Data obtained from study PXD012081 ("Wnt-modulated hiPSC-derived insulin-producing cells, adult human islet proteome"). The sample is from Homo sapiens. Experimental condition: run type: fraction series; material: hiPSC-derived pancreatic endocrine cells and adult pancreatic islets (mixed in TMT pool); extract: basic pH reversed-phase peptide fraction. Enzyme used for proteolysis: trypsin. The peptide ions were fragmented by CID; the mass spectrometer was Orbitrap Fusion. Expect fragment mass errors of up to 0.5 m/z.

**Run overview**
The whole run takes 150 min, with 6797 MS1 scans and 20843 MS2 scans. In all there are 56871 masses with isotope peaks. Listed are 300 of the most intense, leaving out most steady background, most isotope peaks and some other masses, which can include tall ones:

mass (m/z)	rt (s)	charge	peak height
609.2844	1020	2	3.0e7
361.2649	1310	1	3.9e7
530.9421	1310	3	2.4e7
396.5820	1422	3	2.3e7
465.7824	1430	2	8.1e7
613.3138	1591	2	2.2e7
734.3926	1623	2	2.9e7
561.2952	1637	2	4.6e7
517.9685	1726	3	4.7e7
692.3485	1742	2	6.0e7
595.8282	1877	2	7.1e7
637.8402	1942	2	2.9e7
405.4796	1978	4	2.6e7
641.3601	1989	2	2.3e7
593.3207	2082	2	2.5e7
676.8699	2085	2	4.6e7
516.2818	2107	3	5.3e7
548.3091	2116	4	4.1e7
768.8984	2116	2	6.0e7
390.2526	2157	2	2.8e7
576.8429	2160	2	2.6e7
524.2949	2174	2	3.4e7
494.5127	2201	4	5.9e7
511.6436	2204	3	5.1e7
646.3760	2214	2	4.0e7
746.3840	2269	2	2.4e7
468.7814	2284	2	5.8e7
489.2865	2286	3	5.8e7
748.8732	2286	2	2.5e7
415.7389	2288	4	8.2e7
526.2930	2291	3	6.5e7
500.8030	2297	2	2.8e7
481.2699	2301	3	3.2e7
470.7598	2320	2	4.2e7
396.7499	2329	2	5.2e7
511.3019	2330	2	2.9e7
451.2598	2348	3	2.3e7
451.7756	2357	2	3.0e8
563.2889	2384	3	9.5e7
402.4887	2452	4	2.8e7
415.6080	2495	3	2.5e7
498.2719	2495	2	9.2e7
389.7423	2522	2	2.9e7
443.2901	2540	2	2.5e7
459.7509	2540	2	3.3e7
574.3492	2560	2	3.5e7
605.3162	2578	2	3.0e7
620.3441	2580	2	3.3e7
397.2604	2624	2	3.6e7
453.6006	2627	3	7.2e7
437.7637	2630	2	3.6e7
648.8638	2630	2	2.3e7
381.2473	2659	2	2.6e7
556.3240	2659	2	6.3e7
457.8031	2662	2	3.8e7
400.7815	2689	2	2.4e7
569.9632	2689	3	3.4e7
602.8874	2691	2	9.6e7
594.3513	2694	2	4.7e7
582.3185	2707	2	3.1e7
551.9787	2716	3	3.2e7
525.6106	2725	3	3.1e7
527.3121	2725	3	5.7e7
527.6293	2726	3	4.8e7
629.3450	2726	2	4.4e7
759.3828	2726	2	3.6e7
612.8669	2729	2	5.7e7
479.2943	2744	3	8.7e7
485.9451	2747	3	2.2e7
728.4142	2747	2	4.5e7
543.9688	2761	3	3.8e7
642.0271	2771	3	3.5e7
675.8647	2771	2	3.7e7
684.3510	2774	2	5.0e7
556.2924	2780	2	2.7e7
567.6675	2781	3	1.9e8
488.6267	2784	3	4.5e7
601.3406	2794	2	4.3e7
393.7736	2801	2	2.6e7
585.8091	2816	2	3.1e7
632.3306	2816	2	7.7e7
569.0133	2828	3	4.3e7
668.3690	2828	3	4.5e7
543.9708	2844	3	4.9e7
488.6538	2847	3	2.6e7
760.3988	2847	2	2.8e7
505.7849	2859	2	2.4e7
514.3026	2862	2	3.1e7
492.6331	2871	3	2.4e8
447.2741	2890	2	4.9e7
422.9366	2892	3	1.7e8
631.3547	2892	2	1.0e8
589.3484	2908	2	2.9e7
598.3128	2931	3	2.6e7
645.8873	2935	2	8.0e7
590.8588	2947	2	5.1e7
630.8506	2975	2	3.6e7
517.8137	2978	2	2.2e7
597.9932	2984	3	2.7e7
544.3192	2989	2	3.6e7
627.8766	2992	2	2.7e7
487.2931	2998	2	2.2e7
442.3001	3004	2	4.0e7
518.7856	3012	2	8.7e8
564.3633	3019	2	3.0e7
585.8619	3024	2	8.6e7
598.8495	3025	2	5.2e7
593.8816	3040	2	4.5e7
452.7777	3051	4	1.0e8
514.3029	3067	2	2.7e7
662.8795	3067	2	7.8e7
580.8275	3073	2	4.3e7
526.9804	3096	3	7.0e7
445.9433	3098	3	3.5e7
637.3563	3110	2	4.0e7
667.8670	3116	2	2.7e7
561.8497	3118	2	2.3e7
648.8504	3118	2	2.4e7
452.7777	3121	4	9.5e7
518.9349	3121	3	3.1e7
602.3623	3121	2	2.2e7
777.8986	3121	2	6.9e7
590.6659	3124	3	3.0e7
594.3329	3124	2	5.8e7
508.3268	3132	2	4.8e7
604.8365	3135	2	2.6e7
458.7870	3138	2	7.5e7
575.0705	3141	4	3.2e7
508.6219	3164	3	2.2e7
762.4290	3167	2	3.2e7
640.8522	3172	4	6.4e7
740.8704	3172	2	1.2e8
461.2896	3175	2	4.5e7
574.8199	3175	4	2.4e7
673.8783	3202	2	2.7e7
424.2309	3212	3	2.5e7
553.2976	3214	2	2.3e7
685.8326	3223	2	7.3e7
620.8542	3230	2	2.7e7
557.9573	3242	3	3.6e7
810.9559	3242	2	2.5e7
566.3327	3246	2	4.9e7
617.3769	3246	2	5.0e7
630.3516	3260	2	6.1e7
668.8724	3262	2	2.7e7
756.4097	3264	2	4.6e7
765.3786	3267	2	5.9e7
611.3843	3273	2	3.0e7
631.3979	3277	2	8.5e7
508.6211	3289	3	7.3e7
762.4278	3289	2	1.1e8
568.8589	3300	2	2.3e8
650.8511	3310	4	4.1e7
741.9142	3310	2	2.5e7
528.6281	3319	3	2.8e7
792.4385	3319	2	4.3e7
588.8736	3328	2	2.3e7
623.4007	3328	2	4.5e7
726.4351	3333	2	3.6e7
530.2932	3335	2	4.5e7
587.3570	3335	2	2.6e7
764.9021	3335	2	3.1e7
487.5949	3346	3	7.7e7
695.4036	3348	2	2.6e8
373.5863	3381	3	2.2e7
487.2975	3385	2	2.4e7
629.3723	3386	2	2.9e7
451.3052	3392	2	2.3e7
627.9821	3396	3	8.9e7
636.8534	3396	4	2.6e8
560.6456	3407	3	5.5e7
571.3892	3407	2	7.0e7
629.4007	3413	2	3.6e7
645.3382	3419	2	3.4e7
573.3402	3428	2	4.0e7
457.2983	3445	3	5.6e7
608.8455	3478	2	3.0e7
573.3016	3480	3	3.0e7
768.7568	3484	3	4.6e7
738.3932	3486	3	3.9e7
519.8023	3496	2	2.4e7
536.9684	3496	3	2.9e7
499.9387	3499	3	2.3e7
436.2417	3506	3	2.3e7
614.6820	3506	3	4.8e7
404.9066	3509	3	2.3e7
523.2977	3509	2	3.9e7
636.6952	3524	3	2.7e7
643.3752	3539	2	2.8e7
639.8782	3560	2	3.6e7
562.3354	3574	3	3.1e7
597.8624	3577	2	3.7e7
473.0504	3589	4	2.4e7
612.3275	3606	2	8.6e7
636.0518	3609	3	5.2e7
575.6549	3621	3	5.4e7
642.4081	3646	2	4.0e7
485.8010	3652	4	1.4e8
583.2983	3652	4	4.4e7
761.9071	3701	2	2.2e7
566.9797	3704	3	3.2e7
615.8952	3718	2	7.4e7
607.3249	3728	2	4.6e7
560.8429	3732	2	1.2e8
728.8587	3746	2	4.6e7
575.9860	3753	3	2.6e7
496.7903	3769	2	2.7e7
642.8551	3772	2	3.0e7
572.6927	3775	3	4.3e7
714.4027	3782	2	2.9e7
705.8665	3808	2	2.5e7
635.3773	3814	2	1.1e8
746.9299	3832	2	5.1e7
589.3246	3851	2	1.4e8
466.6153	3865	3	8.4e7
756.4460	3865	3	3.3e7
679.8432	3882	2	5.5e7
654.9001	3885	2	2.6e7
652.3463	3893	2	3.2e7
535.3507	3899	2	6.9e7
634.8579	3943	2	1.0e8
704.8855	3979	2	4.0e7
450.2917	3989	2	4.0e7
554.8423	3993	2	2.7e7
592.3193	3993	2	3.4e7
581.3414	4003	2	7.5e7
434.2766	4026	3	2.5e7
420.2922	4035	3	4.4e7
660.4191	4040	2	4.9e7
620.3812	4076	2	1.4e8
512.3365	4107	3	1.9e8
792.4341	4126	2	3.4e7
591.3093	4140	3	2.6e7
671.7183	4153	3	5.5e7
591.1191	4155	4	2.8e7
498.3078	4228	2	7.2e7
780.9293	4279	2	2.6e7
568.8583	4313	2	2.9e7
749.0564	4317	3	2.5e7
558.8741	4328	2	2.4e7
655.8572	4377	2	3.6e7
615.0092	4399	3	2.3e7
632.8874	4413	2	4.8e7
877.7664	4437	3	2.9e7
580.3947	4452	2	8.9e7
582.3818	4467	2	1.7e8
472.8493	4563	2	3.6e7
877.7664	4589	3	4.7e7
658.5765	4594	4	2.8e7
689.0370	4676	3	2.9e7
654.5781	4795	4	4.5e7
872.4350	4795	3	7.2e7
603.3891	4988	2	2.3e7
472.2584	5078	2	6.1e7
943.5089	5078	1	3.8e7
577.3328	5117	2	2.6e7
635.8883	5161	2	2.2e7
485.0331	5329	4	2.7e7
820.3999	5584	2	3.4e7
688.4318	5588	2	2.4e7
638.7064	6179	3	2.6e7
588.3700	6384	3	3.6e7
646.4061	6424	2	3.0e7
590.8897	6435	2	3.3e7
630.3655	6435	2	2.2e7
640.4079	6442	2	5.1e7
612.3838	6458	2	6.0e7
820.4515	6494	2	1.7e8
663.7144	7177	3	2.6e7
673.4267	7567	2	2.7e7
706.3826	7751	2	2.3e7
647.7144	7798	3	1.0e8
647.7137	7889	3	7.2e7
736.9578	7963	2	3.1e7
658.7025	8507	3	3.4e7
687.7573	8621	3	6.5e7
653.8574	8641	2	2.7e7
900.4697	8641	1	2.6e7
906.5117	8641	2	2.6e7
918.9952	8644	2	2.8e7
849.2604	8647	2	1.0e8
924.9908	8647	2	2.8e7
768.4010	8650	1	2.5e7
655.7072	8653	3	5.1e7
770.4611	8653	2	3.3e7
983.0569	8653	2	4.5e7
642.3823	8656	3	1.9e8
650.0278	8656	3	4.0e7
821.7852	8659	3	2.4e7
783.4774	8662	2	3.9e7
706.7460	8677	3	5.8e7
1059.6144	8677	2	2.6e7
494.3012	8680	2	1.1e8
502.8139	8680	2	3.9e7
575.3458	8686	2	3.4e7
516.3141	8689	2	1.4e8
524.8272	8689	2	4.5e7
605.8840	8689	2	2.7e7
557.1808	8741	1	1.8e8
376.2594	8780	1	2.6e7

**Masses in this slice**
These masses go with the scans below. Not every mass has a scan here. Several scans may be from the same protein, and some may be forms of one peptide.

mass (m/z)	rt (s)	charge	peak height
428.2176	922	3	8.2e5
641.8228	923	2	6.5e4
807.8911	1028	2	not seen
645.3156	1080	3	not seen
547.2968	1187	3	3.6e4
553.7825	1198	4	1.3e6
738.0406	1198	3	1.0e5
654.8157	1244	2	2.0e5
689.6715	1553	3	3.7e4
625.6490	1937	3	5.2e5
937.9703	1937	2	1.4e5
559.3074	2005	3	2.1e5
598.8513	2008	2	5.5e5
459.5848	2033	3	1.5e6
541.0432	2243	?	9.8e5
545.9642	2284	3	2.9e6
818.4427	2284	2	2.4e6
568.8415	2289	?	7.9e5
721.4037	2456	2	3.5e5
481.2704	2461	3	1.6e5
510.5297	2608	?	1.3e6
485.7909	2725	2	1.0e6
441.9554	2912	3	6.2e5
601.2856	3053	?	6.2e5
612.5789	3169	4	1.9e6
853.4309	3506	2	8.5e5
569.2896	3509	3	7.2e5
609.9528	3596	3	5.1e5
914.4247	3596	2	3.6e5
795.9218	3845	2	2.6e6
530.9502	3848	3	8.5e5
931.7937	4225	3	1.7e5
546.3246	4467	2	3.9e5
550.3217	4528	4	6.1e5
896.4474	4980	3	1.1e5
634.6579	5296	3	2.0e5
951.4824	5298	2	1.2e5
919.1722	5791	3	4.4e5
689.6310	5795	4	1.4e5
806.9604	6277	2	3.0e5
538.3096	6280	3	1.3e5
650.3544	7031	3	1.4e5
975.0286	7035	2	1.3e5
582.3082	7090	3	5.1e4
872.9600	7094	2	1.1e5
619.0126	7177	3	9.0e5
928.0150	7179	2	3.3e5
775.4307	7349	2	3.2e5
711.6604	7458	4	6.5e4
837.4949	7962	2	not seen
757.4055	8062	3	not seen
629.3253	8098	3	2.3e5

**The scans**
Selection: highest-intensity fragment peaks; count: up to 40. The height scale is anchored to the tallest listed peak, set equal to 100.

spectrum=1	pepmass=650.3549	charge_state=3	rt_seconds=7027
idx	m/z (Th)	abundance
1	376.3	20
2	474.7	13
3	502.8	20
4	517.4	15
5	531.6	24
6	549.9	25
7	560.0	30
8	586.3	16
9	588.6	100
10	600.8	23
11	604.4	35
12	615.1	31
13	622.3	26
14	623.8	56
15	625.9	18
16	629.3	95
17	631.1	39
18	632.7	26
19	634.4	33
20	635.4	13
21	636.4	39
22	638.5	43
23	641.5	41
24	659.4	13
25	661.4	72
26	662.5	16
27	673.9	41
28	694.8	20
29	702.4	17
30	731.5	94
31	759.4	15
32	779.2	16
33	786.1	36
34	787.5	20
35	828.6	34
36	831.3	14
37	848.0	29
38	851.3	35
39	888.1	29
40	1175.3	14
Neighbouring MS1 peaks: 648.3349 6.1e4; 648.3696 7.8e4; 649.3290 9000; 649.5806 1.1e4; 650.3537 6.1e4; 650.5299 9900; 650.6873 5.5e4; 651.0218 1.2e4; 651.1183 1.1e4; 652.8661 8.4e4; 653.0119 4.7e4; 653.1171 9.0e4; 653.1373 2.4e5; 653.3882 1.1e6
Call: [+229.1629]-QIYGC[+57.0215]PLGGIGGGTITR
Chance of being right: 0.99
Matched peaks: y6 = 604.4; y7 = 661.4; y9 = 831.3; y12^2 = 549.9; b3 = 634.4; b5 = 851.3; b8^2 = 560.0; b9^2 = 588.6; b12^2 = 702.4; b16^2 = 888.1; y6-18 = 586.3; y16-18^2 = 787.5; b15-18^2 = 828.6; b3 isotope = 635.4; y7 isotope = 662.5

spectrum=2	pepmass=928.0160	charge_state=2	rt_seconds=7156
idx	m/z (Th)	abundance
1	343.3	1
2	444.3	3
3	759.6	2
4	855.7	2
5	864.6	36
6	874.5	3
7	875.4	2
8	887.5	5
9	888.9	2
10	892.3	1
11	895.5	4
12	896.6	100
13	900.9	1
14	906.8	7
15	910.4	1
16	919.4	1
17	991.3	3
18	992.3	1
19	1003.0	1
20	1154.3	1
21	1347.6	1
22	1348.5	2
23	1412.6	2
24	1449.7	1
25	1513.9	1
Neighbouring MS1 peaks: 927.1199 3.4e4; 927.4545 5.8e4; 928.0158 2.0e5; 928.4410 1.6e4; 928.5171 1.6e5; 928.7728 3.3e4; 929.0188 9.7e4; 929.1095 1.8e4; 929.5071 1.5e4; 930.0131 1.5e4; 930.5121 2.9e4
Call: [+229.1629]-LTPQM[+15.9949]FQQLM[+15.9949]K[+229.1629]
Chance of being right: 0.90
Matched peaks: b1 = 343.3; b2 = 444.3; y5-18 = 874.5; y5-18 isotope = 875.4

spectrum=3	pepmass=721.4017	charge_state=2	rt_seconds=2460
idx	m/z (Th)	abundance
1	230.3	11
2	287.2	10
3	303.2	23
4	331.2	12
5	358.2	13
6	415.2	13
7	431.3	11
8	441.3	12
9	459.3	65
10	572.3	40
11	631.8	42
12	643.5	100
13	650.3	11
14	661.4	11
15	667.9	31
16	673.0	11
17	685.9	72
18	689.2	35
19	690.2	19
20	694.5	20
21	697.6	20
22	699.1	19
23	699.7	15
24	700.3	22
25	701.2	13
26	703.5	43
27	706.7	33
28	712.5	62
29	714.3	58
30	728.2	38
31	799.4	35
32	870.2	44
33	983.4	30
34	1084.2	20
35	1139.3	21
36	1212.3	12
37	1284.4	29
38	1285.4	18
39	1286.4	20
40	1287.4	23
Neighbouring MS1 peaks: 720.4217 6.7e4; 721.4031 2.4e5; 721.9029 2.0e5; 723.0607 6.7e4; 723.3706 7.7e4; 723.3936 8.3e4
Call: [+229.1629]-GATLAAPGAAEGAR
Chance of being right: 0.99
Matched peaks: y3 = 303.2; y8 = 728.2; y9 = 799.4; y10 = 870.2; y11 = 983.4; y12 = 1084.2; b1 = 287.2; b2 = 358.2; b3 = 459.3; b4 = 572.3; b5 = 643.5; b6 = 714.3; b11 = 1139.3; y4-17 = 415.2; b3-18 = 441.3; a3 = 431.3; prec-18^2 = 712.5

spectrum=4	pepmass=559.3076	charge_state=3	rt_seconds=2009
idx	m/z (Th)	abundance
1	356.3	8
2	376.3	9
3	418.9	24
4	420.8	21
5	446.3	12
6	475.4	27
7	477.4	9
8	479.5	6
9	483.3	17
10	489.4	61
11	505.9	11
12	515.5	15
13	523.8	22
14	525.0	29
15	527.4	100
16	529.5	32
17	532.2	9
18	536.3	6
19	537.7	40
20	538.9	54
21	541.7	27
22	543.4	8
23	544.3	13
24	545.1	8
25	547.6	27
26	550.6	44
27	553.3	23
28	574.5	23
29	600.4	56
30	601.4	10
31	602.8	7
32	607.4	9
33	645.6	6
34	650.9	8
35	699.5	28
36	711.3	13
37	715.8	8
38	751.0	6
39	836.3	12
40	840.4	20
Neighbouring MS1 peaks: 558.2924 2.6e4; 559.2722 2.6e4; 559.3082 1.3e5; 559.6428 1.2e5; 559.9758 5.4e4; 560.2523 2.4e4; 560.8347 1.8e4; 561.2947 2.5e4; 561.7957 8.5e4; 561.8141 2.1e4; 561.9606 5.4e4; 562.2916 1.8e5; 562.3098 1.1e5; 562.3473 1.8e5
Call: [+229.1629]-SEQHEHVAGLLAR
Chance of being right: 0.99
Matched peaks: y5 = 529.5; y6 = 600.4; y7 = 699.5; y8^2 = 418.9; y9^2 = 483.3; b2 = 446.3; b4 = 711.3; b4^2 = 356.3; b5 = 840.4; b5^2 = 420.8; b6^2 = 489.4; b7^2 = 538.9; b8^2 = 574.5; b9^2 = 602.8; b11^2 = 715.8; y6 isotope = 601.4

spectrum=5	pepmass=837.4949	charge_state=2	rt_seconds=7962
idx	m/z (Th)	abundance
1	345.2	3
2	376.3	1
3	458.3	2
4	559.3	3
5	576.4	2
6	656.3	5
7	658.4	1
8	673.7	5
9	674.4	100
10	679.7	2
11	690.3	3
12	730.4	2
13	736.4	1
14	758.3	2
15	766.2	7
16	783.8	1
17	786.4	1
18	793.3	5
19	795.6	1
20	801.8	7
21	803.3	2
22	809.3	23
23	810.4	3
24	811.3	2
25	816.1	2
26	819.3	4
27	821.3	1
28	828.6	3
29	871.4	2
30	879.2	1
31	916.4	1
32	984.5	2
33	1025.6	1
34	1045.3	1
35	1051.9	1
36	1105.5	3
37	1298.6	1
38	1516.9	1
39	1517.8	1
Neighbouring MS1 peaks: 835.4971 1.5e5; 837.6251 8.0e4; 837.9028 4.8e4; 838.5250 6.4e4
Call: [+229.1629]-ASLQELLGQEK[+229.1629]
Chance of being right: 0.90
Matched peaks: y4 = 690.3; y5 = 803.3; b5 = 758.3; b6 = 871.4; b7 = 984.5; prec-18^2 = 828.6

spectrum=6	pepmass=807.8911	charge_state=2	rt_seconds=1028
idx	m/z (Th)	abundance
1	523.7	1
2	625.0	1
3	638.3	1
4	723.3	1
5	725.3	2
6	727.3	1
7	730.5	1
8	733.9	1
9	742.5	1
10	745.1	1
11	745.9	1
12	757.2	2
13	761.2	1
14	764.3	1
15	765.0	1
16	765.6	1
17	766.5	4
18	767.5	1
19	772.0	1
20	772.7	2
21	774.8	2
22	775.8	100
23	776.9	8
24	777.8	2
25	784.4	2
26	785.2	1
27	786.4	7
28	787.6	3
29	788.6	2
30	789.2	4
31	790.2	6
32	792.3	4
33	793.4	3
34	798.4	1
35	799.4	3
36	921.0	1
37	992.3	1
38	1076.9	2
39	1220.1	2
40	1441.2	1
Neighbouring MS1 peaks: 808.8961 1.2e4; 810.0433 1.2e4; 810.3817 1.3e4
Call: [+229.1629]-TGYSM[+15.9949]VQENGQR
Chance of being right: 0.60
Matched peaks: no assignments

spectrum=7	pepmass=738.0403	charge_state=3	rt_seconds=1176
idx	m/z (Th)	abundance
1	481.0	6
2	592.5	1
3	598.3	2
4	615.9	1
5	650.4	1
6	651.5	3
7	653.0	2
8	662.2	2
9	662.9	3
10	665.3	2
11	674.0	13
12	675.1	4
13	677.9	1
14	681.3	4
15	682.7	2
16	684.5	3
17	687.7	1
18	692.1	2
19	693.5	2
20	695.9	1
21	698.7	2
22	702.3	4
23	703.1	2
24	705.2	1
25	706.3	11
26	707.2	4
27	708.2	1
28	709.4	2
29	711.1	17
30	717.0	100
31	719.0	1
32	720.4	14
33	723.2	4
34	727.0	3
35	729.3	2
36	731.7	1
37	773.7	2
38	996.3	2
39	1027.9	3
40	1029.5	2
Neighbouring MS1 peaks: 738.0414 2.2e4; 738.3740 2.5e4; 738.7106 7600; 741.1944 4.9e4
Call: [+229.1629]-SSTSRPDAYEHTQM[+15.9949]K[+229.1629]
Chance of being right: 0.90
Matched peaks: y3 = 651.5; y9^2 = 684.5; b7^2 = 481.0; b10^2 = 662.2; a5 = 720.4

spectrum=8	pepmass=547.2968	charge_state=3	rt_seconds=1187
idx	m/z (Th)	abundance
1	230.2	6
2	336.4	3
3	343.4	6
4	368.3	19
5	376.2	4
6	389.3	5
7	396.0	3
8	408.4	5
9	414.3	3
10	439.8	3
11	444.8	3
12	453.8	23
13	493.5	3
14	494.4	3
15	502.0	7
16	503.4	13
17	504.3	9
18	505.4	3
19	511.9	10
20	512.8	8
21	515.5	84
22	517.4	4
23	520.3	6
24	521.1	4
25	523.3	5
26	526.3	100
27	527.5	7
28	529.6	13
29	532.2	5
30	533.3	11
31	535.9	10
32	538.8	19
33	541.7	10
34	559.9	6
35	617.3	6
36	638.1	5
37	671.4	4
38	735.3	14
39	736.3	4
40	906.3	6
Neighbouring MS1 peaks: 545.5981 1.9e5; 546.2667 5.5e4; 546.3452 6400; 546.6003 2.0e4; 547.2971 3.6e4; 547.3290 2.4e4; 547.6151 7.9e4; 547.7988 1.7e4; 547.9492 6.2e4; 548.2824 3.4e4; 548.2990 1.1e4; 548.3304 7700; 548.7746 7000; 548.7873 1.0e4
Call: [+229.1629]-MWSTATDLEK[+229.1629]
Chance of being right: 0.50
Matched peaks: y1 = 376.2; b4 = 735.3; b4^2 = 368.3; b7^2 = 511.9; prec-18^3 = 541.7; b4 isotope = 736.3

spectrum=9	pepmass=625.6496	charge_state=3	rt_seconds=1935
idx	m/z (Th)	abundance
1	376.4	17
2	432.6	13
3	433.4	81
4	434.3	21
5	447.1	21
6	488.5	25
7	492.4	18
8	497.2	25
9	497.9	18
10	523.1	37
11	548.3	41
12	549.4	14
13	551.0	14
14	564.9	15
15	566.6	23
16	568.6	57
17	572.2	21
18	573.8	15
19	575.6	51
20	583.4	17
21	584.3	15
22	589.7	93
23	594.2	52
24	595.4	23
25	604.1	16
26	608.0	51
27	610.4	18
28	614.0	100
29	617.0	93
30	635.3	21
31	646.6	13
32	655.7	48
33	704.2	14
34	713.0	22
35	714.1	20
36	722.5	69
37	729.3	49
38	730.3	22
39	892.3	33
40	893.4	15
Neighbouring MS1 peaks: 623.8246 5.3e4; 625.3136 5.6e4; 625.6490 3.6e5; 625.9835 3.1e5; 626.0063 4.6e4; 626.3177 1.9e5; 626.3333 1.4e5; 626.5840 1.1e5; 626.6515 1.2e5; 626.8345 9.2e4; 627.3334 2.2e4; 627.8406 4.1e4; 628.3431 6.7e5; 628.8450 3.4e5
Call: [+229.1629]-QNGTVYTC[+57.0215]SSDGK[+229.1629]
Chance of being right: 0.99
Matched peaks: y1 = 376.4; y2 = 433.4; y3 = 548.3; y4 = 635.3; y5 = 722.5; y7^2 = 492.4; y8^2 = 573.8; b5 = 729.3; b6 = 892.3; b6^2 = 447.1; b7^2 = 497.2; b11-18^2 = 713.0; y2 isotope = 434.3; y3 isotope = 549.4; b5 isotope = 730.3; b6 isotope = 893.4

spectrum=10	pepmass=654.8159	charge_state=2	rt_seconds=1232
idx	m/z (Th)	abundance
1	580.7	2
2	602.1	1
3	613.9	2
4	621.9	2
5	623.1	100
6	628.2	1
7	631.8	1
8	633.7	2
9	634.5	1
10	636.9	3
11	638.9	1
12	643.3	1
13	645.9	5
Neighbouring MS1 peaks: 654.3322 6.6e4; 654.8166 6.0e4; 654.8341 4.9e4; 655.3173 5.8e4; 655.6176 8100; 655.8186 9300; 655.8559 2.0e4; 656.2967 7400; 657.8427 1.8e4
Call: [+229.1629]-C[+57.0215]M[+15.9949]EGGLSGPR
Chance of being right: 0.60
Matched peaks: prec-18^2 = 645.9

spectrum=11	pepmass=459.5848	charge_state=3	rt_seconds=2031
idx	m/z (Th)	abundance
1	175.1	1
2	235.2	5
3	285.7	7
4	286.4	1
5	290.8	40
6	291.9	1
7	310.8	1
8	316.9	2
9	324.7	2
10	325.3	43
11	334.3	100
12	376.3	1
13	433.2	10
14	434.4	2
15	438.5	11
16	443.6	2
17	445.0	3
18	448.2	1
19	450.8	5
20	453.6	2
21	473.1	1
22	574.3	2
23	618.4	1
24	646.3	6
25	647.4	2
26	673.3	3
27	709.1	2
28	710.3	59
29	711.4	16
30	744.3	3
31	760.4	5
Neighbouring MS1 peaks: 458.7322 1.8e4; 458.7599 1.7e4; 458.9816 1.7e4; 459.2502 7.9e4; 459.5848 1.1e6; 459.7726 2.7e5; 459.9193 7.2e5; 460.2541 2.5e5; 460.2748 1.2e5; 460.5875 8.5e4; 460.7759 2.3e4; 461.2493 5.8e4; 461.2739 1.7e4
Call: [+229.1629]-M[+15.9949]FADPHGK[+229.1629]
Chance of being right: 0.95
Matched peaks: y2 = 433.2; y3^2 = 285.7; y4^2 = 334.3; b4 = 710.3; prec-18^3 = 453.6; y2 isotope = 434.4; b4 isotope = 711.4

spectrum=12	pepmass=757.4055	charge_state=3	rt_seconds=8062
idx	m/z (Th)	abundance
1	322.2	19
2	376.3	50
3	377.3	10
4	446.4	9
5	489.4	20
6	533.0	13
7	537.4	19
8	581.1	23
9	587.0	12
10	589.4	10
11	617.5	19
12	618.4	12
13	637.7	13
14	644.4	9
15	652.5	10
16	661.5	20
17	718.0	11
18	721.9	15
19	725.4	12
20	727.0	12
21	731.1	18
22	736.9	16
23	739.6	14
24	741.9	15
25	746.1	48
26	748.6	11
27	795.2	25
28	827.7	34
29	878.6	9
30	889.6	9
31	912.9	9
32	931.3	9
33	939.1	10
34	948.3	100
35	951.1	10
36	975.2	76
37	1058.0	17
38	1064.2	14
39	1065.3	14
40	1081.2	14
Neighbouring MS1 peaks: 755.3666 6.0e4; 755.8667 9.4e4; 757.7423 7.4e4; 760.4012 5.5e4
Call: [+229.1629]-FLVSC[+57.0215]DISTSGQEQIK[+229.1629]
Chance of being right: 0.99
Matched peaks: y1 = 376.3; y2 = 489.4; y3 = 617.5; y11^2 = 718.0; b3 = 589.4; b13^2 = 827.7; b15^2 = 948.3; b10-18^2 = 661.5

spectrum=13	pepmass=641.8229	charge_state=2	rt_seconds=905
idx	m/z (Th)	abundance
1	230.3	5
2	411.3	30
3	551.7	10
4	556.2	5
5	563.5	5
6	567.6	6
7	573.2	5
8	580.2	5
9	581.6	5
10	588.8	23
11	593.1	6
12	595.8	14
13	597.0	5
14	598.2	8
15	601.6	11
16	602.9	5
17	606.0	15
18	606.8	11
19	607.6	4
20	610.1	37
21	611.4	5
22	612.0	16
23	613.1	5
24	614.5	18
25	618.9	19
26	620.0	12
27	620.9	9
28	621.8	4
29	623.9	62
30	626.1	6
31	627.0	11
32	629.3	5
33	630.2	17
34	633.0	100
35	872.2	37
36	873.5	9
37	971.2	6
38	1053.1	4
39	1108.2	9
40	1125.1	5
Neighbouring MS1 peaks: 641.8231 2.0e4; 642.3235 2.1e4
Call: [+229.1629]-YYNSDVHR
Chance of being right: 0.95
Matched peaks: y3 = 411.3; b2 = 556.2; b5 = 872.2; b6 = 971.2; b7 = 1108.2; prec-18^2 = 633.0

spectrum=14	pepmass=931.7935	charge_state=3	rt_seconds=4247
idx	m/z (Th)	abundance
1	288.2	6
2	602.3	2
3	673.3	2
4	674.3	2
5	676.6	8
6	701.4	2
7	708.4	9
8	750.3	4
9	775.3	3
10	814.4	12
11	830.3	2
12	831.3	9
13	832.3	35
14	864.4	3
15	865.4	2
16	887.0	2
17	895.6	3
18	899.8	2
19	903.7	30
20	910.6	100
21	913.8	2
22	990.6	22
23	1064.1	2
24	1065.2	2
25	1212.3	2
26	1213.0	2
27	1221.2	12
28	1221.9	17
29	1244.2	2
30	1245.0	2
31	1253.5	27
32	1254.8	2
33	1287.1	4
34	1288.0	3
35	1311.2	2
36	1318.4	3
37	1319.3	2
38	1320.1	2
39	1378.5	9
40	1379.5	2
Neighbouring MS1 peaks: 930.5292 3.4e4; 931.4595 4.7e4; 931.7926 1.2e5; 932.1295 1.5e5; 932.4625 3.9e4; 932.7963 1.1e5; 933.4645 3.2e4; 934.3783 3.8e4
Call: [+229.1629]-SSPTVYNSPTDK[+229.1629]EDYM[+15.9949]TDLR
Chance of being right: 0.90
Matched peaks: y2 = 288.2; y6 = 814.4; y9^2 = 708.4; b4 = 602.3; b5 = 701.4; b6 = 864.4; b11 = 1378.5; b14^2 = 990.6; b18^2 = 1253.5; a5 = 673.3; b6 isotope = 865.4; b11 isotope = 1379.5

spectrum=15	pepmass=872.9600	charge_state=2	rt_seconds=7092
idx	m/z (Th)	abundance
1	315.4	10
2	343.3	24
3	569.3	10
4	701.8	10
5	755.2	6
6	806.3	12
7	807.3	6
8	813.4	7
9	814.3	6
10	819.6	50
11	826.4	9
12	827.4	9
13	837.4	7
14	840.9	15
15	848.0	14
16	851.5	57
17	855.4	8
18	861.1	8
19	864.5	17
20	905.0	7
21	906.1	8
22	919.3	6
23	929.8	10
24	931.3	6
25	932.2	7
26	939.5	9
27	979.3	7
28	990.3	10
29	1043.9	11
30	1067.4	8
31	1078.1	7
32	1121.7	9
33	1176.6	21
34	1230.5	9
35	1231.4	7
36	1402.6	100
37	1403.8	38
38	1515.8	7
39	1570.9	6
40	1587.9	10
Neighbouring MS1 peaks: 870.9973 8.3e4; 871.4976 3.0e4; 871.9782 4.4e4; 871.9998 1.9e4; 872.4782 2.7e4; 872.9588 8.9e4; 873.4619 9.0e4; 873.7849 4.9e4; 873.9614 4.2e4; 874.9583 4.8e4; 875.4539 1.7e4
Call: [+229.1629]-LPEGEALQC[+57.0215]LTER
Chance of being right: 0.99
Matched peaks: y6 = 806.3; y7 = 919.3; y8 = 990.3; y10 = 1176.6; y12 = 1402.6; y12^2 = 701.8; b1 = 343.3; b3 = 569.3; b5 = 755.2; b6 = 826.4; b7 = 939.5; b8 = 1067.4; b12 = 1570.9; a1 = 315.4; y6 isotope = 807.3

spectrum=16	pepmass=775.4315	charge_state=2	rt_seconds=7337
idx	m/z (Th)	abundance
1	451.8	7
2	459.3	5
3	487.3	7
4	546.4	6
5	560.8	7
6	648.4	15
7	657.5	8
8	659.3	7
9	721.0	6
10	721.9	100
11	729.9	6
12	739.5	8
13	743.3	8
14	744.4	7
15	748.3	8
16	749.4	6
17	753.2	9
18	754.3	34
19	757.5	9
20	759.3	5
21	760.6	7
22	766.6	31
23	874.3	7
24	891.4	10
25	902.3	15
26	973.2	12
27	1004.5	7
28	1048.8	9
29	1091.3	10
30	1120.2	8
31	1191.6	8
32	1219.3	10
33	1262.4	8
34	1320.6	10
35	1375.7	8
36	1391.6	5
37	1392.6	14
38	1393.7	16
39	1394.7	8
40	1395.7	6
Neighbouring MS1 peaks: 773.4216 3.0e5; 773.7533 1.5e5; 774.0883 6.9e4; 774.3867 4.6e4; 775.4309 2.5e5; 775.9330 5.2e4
Call: [+229.1629]-TQSLNEAFAALR
Chance of being right: 0.99
Matched peaks: y6 = 648.4; y8 = 891.4; y9 = 1004.5; y10 = 1091.3; y11 = 1219.3; b2 = 459.3; b4 = 659.3; b6 = 902.3; b7 = 973.2; b8 = 1120.2; b9 = 1191.6; b10 = 1262.4; b11 = 1375.7; y7-18 = 759.3; prec-18^2 = 766.6

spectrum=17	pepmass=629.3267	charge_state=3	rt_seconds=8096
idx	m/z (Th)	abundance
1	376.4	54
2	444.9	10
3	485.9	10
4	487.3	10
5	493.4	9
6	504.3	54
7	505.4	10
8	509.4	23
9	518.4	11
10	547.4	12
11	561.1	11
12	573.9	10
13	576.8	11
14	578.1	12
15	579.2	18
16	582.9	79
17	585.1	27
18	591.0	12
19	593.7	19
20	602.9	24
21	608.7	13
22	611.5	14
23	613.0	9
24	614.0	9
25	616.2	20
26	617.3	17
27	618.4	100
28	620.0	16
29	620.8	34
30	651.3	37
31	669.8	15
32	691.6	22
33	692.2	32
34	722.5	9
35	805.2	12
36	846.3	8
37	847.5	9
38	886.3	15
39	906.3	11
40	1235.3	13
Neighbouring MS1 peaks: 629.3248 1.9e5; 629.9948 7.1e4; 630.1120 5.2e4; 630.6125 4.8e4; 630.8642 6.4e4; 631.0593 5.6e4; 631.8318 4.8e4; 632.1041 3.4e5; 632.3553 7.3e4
Call: [+229.1629]-SIEDMTEEAFQK[+229.1629]
Chance of being right: 0.99
Matched peaks: y1 = 376.4; y2 = 504.3; y3 = 651.3; y4 = 722.5; b5 = 805.2; b6 = 906.3; b7^2 = 518.4; b8^2 = 582.9; b9^2 = 618.4; b10^2 = 692.2; y2-17 = 487.3; b6-18^2 = 444.9; b7-18^2 = 509.4; b8-18^2 = 573.9; y2 isotope = 505.4

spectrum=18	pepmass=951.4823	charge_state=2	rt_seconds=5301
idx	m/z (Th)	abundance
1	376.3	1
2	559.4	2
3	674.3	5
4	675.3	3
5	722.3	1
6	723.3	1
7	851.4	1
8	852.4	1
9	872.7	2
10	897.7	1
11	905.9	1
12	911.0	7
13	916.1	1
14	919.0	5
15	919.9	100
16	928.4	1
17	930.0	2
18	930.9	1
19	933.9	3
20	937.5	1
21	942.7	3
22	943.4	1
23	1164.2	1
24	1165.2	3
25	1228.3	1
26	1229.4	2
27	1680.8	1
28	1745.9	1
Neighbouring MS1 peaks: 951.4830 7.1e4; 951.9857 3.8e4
Call: [+229.1629]-SIEDM[+15.9949]TEEAFQK[+229.1629]
Chance of being right: 0.90
Matched peaks: y1 = 376.3; y5 = 851.4; b4 = 674.3; prec-18^2 = 942.7; b4 isotope = 675.3

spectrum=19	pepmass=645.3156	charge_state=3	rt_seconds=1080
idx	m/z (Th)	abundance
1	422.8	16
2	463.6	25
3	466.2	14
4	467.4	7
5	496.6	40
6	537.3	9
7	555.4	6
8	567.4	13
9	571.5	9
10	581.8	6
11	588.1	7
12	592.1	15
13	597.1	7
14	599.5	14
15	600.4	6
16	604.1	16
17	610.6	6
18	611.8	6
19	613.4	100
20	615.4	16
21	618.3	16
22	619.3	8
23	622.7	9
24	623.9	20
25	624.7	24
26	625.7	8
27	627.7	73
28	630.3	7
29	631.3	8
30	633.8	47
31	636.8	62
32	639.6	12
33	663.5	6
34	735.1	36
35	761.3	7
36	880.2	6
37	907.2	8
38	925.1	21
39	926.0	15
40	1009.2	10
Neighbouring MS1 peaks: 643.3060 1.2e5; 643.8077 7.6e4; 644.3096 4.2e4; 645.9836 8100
Call: [+229.1629]-AGTSSQTM[+15.9949]PTNM[+15.9949]PPPR
Chance of being right: 0.90
Matched peaks: y4 = 466.2; y5 = 613.4; y8^2 = 463.6; b6 = 761.3; b10^2 = 604.1; b12^2 = 735.1; b5-18 = 615.4; b8-18^2 = 496.6; prec-18^3 = 639.6

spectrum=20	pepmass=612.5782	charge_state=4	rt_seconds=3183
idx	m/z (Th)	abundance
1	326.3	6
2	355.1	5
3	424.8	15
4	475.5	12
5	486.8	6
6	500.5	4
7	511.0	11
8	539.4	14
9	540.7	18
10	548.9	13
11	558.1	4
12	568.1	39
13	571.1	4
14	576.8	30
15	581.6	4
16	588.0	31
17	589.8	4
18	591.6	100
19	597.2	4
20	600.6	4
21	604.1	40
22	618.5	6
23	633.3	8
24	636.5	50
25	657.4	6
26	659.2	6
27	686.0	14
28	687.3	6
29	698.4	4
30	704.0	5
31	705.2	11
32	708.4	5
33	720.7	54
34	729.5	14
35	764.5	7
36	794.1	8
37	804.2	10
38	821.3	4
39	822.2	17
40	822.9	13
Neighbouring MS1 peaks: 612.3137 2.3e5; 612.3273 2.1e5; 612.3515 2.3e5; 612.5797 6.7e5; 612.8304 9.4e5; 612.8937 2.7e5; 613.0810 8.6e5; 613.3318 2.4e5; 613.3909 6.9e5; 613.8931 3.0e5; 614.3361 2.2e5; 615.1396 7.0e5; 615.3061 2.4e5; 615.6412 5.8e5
Call: [+229.1629]-SEGDSVGESVHGK[+229.1629]PSVVYR
Chance of being right: 0.99
Matched peaks: y8^2 = 568.1; y9^2 = 636.5; y9^3 = 424.8; y11^2 = 729.5; y12^2 = 794.1; y13^2 = 822.2; y13^3 = 548.9; b5 = 705.2; b6 = 804.2; b11^2 = 657.4; b13^3 = 576.8; b5-18 = 687.3; b9^2 or y7^2 = 539.4; y10^2 or b12^2 = 686.0

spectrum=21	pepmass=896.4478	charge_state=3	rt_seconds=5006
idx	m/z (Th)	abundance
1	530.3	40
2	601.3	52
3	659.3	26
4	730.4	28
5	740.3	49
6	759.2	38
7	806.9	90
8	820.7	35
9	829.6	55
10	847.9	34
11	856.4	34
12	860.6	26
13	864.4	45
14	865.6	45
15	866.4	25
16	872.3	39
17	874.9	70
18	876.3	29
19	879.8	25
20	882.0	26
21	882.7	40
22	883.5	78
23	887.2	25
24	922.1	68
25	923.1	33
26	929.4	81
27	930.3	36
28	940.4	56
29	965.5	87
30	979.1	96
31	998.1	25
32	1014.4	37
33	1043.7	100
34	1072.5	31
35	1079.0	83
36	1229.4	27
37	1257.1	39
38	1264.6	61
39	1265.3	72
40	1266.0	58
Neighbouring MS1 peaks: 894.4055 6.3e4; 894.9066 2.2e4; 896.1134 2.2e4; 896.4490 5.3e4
Call: unassigned

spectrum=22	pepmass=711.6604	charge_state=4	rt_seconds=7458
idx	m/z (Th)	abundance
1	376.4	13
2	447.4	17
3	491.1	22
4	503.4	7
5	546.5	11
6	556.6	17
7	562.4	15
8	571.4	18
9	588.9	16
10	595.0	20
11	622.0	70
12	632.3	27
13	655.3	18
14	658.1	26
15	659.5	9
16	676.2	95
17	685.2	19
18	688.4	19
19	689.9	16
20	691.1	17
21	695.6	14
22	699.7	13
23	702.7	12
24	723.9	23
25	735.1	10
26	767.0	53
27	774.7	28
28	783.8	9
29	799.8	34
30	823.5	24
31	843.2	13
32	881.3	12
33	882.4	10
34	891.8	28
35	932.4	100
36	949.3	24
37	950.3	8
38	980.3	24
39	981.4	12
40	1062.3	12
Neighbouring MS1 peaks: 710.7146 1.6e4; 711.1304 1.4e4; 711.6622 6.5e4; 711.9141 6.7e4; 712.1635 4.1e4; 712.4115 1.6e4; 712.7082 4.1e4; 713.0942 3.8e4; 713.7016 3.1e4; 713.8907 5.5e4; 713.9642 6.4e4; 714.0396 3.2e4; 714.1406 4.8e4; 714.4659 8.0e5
Call: [+229.1629]-TIYQVDLPHTAIQEASNK[+229.1629]K[+229.1629]
Chance of being right: 0.99
Matched peaks: y1 = 376.4; y5^2 = 503.4; y9^2 = 723.9; y10^2 = 774.7; y11^2 = 843.2; y12^2 = 891.8; y12^3 = 595.0; b10^2 = 699.7; b11^2 = 735.1; b6-17 = 932.4

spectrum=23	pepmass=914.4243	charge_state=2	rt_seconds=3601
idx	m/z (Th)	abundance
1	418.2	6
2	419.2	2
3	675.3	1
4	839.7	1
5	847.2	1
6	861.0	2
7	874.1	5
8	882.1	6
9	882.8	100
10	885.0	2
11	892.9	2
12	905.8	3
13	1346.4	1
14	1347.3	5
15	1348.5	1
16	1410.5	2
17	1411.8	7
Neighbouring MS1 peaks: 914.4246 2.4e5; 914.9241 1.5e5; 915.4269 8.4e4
Call: [+229.1629]-STQEM[+15.9949]YFYDGVSR
Chance of being right: 0.90
Matched peaks: b4 = 675.3

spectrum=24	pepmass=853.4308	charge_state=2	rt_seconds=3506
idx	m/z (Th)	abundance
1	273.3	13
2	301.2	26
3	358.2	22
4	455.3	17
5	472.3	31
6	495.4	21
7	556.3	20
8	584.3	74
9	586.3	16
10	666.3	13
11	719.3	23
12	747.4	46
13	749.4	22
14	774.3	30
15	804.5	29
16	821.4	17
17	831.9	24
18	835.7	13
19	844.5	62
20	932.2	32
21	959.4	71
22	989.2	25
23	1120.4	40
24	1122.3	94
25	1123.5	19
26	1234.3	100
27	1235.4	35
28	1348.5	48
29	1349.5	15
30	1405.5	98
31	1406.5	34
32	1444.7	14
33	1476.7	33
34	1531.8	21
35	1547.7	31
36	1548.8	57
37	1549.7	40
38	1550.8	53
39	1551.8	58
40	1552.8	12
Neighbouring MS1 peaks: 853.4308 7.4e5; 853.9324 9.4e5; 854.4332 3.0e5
Call: [+229.1629]-AGPEYGQGMNPISR
Chance of being right: 0.99
Matched peaks: y4 = 472.3; y5 = 586.3; y7 = 774.3; y9 = 959.4; y10 = 1122.3; y12 = 1348.5; y13 = 1405.5; b1 = 301.2; b2 = 358.2; b3 = 455.3; b4 = 584.3; b5 = 747.4; b6 = 804.5; b7 = 932.2; b8 = 989.2; b9 = 1120.4; b10 = 1234.3; b12 = 1444.7; b13 = 1531.8; a1 = 273.3; a4 = 556.3; a5 = 719.3; prec-18^2 = 844.5; y10 isotope = 1123.5; b10 isotope = 1235.4; y12 isotope = 1349.5; y13 isotope = 1406.5

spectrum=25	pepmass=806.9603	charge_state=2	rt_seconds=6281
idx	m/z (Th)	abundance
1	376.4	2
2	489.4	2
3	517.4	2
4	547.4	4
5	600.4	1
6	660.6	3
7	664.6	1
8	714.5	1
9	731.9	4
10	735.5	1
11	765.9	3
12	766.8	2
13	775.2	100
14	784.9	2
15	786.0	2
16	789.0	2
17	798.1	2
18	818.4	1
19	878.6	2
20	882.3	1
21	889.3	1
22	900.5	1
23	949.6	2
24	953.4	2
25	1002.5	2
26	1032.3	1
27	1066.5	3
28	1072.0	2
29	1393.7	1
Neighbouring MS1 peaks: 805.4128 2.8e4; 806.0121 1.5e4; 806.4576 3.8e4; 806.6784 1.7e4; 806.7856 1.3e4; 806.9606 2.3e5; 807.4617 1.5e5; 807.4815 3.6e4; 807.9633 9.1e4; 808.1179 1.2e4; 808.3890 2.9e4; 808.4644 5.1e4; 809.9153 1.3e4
Call: [+229.1629]-SSIM[+15.9949]AFAIGNK[+229.1629]
Chance of being right: 0.99
Matched peaks: y3 = 547.4; y4 = 660.6; y6 = 878.6; y7 = 949.6; b3 = 517.4; b5 = 735.5; b7 = 953.4; b8 = 1066.5; a3 = 489.4; prec-18^2 = 798.1

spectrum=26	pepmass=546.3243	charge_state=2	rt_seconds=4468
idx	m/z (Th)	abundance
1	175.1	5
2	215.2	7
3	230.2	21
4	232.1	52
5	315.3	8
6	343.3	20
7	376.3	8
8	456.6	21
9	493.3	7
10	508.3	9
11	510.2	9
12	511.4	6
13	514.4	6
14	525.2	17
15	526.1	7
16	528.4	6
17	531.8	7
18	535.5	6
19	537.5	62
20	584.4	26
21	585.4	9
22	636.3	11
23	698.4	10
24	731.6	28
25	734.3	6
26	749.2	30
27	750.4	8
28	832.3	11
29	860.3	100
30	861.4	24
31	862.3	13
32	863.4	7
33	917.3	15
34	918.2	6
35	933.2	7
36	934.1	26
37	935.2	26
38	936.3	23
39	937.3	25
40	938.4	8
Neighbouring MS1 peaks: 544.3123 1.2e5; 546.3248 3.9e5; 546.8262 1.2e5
Call: [+229.1629]-LLQFEGR
Chance of being right: 0.99
Matched peaks: y1 = 175.1; y2 = 232.1; y4 = 508.3; y5 = 636.3; y6 = 749.2; b1 = 343.3; b3 = 584.4; b4 = 731.6; b5 = 860.3; b6 = 917.3; y2-17 = 215.2; a1 = 315.3; prec-18^2 = 537.5; b3 isotope = 585.4; y6 isotope = 750.4; b5 isotope = 861.4; b6 isotope = 918.2

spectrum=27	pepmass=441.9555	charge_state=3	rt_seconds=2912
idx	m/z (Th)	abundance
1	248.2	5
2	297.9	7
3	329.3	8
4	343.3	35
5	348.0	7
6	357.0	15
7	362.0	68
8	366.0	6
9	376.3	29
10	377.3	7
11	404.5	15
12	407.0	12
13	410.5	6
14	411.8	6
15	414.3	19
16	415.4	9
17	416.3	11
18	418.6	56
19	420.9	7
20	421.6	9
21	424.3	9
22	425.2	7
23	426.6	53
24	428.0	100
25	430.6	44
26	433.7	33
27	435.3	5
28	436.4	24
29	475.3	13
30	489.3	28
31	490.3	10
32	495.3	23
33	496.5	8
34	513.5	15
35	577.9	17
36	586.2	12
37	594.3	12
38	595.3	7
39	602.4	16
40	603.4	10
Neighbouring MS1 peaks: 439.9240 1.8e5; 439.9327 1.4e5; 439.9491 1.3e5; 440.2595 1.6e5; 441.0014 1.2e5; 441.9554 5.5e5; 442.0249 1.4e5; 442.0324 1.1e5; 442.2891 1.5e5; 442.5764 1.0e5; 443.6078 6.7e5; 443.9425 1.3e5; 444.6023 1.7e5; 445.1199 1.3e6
Call: [+229.1629]-QHVQILK[+229.1629]
Chance of being right: 0.90
Matched peaks: y1 = 376.3; y2 = 489.3; y3 = 602.4; y4^2 = 366.0; b2 = 495.3; b2^2 = 248.2; b3 = 594.3; b4^2 = 362.0; b5^2 = 418.6; y1 isotope = 377.3; y2 isotope = 490.3

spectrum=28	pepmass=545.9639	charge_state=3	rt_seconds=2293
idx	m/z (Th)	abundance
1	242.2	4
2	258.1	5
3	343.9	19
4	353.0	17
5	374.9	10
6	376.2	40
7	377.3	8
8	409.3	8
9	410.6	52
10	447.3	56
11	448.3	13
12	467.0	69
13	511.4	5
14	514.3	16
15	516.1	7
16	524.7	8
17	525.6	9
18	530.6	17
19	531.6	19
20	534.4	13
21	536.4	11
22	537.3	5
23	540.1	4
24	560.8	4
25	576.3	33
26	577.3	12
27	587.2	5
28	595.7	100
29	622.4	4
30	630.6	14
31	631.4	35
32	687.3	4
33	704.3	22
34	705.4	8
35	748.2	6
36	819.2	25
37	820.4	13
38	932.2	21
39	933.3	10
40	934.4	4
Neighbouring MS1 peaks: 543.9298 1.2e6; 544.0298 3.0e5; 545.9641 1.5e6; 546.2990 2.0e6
Call: [+229.1629]-M[+15.9949]ENQALQEAK[+229.1629]
Chance of being right: 0.99
Matched peaks: y1 = 376.2; y2 = 447.3; y3 = 576.3; y4 = 704.3; y4^2 = 353.0; y5^2 = 409.3; b4 = 748.2; b4^2 = 374.9; b5 = 819.2; b5^2 = 410.6; b6 = 932.2; b6^2 = 467.0; b7^2 = 530.6; b8^2 = 595.7; y4-17 = 687.3; y9^2 or b9^2 = 630.6; prec-18^3 = 540.1; y2 isotope = 448.3; y3 isotope = 577.3; y4 isotope = 705.4; b6 isotope = 933.3

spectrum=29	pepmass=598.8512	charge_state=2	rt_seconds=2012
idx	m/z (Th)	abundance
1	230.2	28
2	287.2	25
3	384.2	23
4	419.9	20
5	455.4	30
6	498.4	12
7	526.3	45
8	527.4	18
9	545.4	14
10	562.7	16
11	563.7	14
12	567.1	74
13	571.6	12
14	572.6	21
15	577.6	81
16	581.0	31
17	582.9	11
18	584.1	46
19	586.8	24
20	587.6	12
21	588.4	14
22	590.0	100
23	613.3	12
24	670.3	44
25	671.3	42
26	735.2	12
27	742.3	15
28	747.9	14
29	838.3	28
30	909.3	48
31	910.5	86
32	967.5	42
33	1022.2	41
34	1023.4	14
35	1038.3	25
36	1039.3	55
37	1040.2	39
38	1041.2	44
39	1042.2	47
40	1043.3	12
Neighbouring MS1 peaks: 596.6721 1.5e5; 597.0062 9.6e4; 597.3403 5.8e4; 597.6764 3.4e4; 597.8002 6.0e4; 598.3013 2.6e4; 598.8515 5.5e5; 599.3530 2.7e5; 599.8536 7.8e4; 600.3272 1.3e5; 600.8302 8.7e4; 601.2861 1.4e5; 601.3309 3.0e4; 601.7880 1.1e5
Call: [+229.1629]-GPAASGPAAIR
Chance of being right: 0.99
Matched peaks: y6 = 584.1; y8 = 742.3; y10 = 910.5; b1 = 287.2; b2 = 384.2; b3 = 455.4; b4 = 526.3; b5 = 613.3; b6 = 670.3; b8 = 838.3; b9 = 909.3; a4 = 498.4; prec-18^2 = 590.0

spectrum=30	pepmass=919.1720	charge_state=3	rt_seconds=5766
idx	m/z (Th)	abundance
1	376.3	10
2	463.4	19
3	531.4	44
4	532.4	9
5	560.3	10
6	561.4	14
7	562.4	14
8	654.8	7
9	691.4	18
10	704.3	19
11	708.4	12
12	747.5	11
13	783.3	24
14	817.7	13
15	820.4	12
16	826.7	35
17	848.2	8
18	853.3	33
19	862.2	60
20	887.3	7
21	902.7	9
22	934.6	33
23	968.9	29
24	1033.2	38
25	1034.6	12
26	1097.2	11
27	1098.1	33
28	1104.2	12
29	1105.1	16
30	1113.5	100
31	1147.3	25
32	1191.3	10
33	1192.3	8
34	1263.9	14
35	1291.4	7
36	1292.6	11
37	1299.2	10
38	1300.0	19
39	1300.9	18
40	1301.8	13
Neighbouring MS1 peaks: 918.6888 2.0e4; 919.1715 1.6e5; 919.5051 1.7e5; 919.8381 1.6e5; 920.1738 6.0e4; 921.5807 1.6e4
Call: [+229.1629]-SVDNRPQAPLVSASAVNEEVSK[+229.1629]
Chance of being right: 0.99
Matched peaks: y1 = 376.3; y2 = 463.4; y4 = 691.4; y5 = 820.4; y6 = 934.6; y19^2 = 1113.5; b3 = 531.4; b10^2 = 654.8; b11^2 = 704.3; b12^2 = 747.5; b14^2 = 826.7; b15^2 = 862.2; b17^2 = 968.9; b18^2 = 1033.2; b20^2 = 1147.3; b14-18^2 = 817.7; b16-18^2 = 902.7; b13^2 or b5-18 = 783.3; b3 isotope = 532.4

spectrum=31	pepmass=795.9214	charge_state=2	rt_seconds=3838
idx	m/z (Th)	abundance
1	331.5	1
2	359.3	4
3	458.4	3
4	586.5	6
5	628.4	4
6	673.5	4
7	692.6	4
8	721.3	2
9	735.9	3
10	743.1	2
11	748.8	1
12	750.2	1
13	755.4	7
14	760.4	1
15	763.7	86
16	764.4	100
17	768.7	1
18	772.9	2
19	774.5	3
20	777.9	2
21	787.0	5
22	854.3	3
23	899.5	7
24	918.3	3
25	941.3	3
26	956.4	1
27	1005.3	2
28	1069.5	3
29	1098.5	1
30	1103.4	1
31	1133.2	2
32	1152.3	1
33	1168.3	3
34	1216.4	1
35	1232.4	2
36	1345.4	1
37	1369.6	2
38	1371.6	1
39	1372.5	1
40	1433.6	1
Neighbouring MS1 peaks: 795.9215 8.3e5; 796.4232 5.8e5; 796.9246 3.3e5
Call: [+229.1629]-EVQSPEGM[+15.9949]ISLR
Chance of being right: 0.90
Matched peaks: y6 = 692.6; b1 = 359.3; b2 = 458.4; b3 = 586.5; b4 = 673.5; b6 = 899.5; prec-18^2 = 787.0

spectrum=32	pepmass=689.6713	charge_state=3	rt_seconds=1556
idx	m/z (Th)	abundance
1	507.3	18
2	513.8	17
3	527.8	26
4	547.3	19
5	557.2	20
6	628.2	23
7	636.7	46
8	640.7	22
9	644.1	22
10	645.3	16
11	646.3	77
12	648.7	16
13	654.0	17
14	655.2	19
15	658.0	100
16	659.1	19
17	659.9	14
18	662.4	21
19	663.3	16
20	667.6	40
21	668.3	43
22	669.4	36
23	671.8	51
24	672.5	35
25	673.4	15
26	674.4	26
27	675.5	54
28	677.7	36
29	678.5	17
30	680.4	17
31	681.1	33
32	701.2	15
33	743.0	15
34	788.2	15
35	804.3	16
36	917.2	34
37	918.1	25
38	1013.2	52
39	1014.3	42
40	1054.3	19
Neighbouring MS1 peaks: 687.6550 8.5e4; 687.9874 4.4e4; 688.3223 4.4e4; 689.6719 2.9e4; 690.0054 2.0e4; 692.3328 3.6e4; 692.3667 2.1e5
Call: [+229.1629]-NSC[+57.0215]NVLHPQSPNNSNR
Chance of being right: 0.90
Matched peaks: y6 = 701.2; y7 = 788.2; y9 = 1013.2; y9^2 = 507.3; b5 = 804.3; b6 = 917.2; b7 = 1054.3; b7^2 = 527.8; b6 isotope = 918.1; y9 isotope = 1014.3

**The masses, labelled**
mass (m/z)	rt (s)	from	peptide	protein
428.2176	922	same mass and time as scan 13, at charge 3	[+229.1629]-YYNSDVHR	SRM
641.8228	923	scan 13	[+229.1629]-YYNSDVHR	SRM
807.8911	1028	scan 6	[+229.1629]-TGYSM[+15.9949]VQENGQR (uncertain)	RBM47, if the peptide is right
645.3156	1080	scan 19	[+229.1629]-AGTSSQTM[+15.9949]PTNM[+15.9949]PPPR	MED14
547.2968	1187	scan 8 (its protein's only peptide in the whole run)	[+229.1629]-MWSTATDLEK[+229.1629] (uncertain)	HMGB4, if the peptide is right (rests on one peptide)
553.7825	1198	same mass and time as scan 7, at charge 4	[+229.1629]-SSTSRPDAYEHTQM[+15.9949]K[+229.1629]	BCAP29
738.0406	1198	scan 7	[+229.1629]-SSTSRPDAYEHTQM[+15.9949]K[+229.1629]	BCAP29
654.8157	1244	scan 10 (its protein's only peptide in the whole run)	[+229.1629]-C[+57.0215]M[+15.9949]EGGLSGPR (uncertain)	MEGF8, if the peptide is right (rests on one peptide)
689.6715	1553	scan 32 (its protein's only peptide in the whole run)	[+229.1629]-NSC[+57.0215]NVLHPQSPNNSNR	SETX (rests on one peptide)
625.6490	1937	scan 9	[+229.1629]-QNGTVYTC[+57.0215]SSDGK[+229.1629]	GTF3C4
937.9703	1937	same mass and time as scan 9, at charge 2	[+229.1629]-QNGTVYTC[+57.0215]SSDGK[+229.1629]	GTF3C4
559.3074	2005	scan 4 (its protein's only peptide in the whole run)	[+229.1629]-SEQHEHVAGLLAR	DAPK1 (rests on one peptide)
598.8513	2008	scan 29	[+229.1629]-GPAASGPAAIR	SRM
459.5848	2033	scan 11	[+229.1629]-M[+15.9949]FADPHGK[+229.1629]	CLASP2 (or a close relative)
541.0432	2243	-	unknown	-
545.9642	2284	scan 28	[+229.1629]-M[+15.9949]ENQALQEAK[+229.1629]	ARFGEF1
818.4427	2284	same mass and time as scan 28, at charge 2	[+229.1629]-M[+15.9949]ENQALQEAK[+229.1629]	ARFGEF1
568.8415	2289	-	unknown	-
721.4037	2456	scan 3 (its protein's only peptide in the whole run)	[+229.1629]-GATLAAPGAAEGAR	FIGNL2 (rests on one peptide)
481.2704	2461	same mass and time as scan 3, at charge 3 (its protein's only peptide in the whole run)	[+229.1629]-GATLAAPGAAEGAR	FIGNL2 (rests on one peptide)
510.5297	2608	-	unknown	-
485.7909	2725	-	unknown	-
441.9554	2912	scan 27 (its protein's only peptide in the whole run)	[+229.1629]-QHVQILK[+229.1629]	TRIM59 (or a close relative) (rests on one peptide)
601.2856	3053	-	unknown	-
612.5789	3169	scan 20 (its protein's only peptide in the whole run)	[+229.1629]-SEGDSVGESVHGK[+229.1629]PSVVYR	RER1 (rests on one peptide)
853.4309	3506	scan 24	[+229.1629]-AGPEYGQGMNPISR	STAU2
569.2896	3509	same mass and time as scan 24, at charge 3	[+229.1629]-AGPEYGQGMNPISR	STAU2
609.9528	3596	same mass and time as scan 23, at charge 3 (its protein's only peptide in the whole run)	[+229.1629]-STQEM[+15.9949]YFYDGVSR	ERICH1 (rests on one peptide)
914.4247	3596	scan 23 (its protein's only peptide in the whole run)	[+229.1629]-STQEM[+15.9949]YFYDGVSR	ERICH1 (rests on one peptide)
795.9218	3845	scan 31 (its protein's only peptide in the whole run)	[+229.1629]-EVQSPEGM[+15.9949]ISLR	NOL6 (rests on one peptide)
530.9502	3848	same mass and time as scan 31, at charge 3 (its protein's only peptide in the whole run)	[+229.1629]-EVQSPEGM[+15.9949]ISLR	NOL6 (rests on one peptide)
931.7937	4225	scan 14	[+229.1629]-SSPTVYNSPTDK[+229.1629]EDYM[+15.9949]TDLR	TMEM209
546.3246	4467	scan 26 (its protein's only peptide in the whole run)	[+229.1629]-LLQFEGR	CDK16 (rests on one peptide)
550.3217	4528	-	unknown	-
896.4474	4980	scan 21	unknown	-
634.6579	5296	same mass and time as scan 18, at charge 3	[+229.1629]-SIEDM[+15.9949]TEEAFQK[+229.1629]	IDE
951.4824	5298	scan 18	[+229.1629]-SIEDM[+15.9949]TEEAFQK[+229.1629]	IDE
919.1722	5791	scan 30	[+229.1629]-SVDNRPQAPLVSASAVNEEVSK[+229.1629]	ARFGEF1
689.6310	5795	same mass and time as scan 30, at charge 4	[+229.1629]-SVDNRPQAPLVSASAVNEEVSK[+229.1629]	ARFGEF1
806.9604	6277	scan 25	[+229.1629]-SSIM[+15.9949]AFAIGNK[+229.1629]	COL6A3
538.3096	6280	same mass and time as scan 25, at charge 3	[+229.1629]-SSIM[+15.9949]AFAIGNK[+229.1629]	COL6A3
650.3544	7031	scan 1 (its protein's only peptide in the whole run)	[+229.1629]-QIYGC[+57.0215]PLGGIGGGTITR	GBA2 (rests on one peptide)
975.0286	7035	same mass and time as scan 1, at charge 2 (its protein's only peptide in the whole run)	[+229.1629]-QIYGC[+57.0215]PLGGIGGGTITR	GBA2 (rests on one peptide)
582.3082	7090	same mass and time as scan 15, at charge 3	[+229.1629]-LPEGEALQC[+57.0215]LTER	KDM5C (or a close relative)
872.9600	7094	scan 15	[+229.1629]-LPEGEALQC[+57.0215]LTER	KDM5C (or a close relative)
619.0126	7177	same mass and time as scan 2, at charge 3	[+229.1629]-LTPQM[+15.9949]FQQLM[+15.9949]K[+229.1629]	EIF4G1
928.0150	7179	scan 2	[+229.1629]-LTPQM[+15.9949]FQQLM[+15.9949]K[+229.1629]	EIF4G1
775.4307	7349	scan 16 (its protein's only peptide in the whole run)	[+229.1629]-TQSLNEAFAALR	TWIST1 (or a close relative) (rests on one peptide)
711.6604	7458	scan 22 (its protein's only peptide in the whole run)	[+229.1629]-TIYQVDLPHTAIQEASNK[+229.1629]K[+229.1629]	PLEKHM2 (rests on one peptide)
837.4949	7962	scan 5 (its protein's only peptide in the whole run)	[+229.1629]-ASLQELLGQEK[+229.1629]	DOT1L (rests on one peptide)
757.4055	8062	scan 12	[+229.1629]-FLVSC[+57.0215]DISTSGQEQIK[+229.1629]	SYNRG
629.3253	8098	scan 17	[+229.1629]-SIEDMTEEAFQK[+229.1629]	IDE

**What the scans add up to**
- Scans 13 and 29: 2 peptides of Spermidine synthase (SRM, P19623). These scans cover residues 7-17 and 278-285 of its 302 residues.
- Scans 28 and 30: 2 peptides of Brefeldin A-inhibited guanine nucleotide-exchange protein 1 (ARFGEF1, Q9Y6D6). These scans cover residues 209-218 and 1580-1601 of its 1849 residues.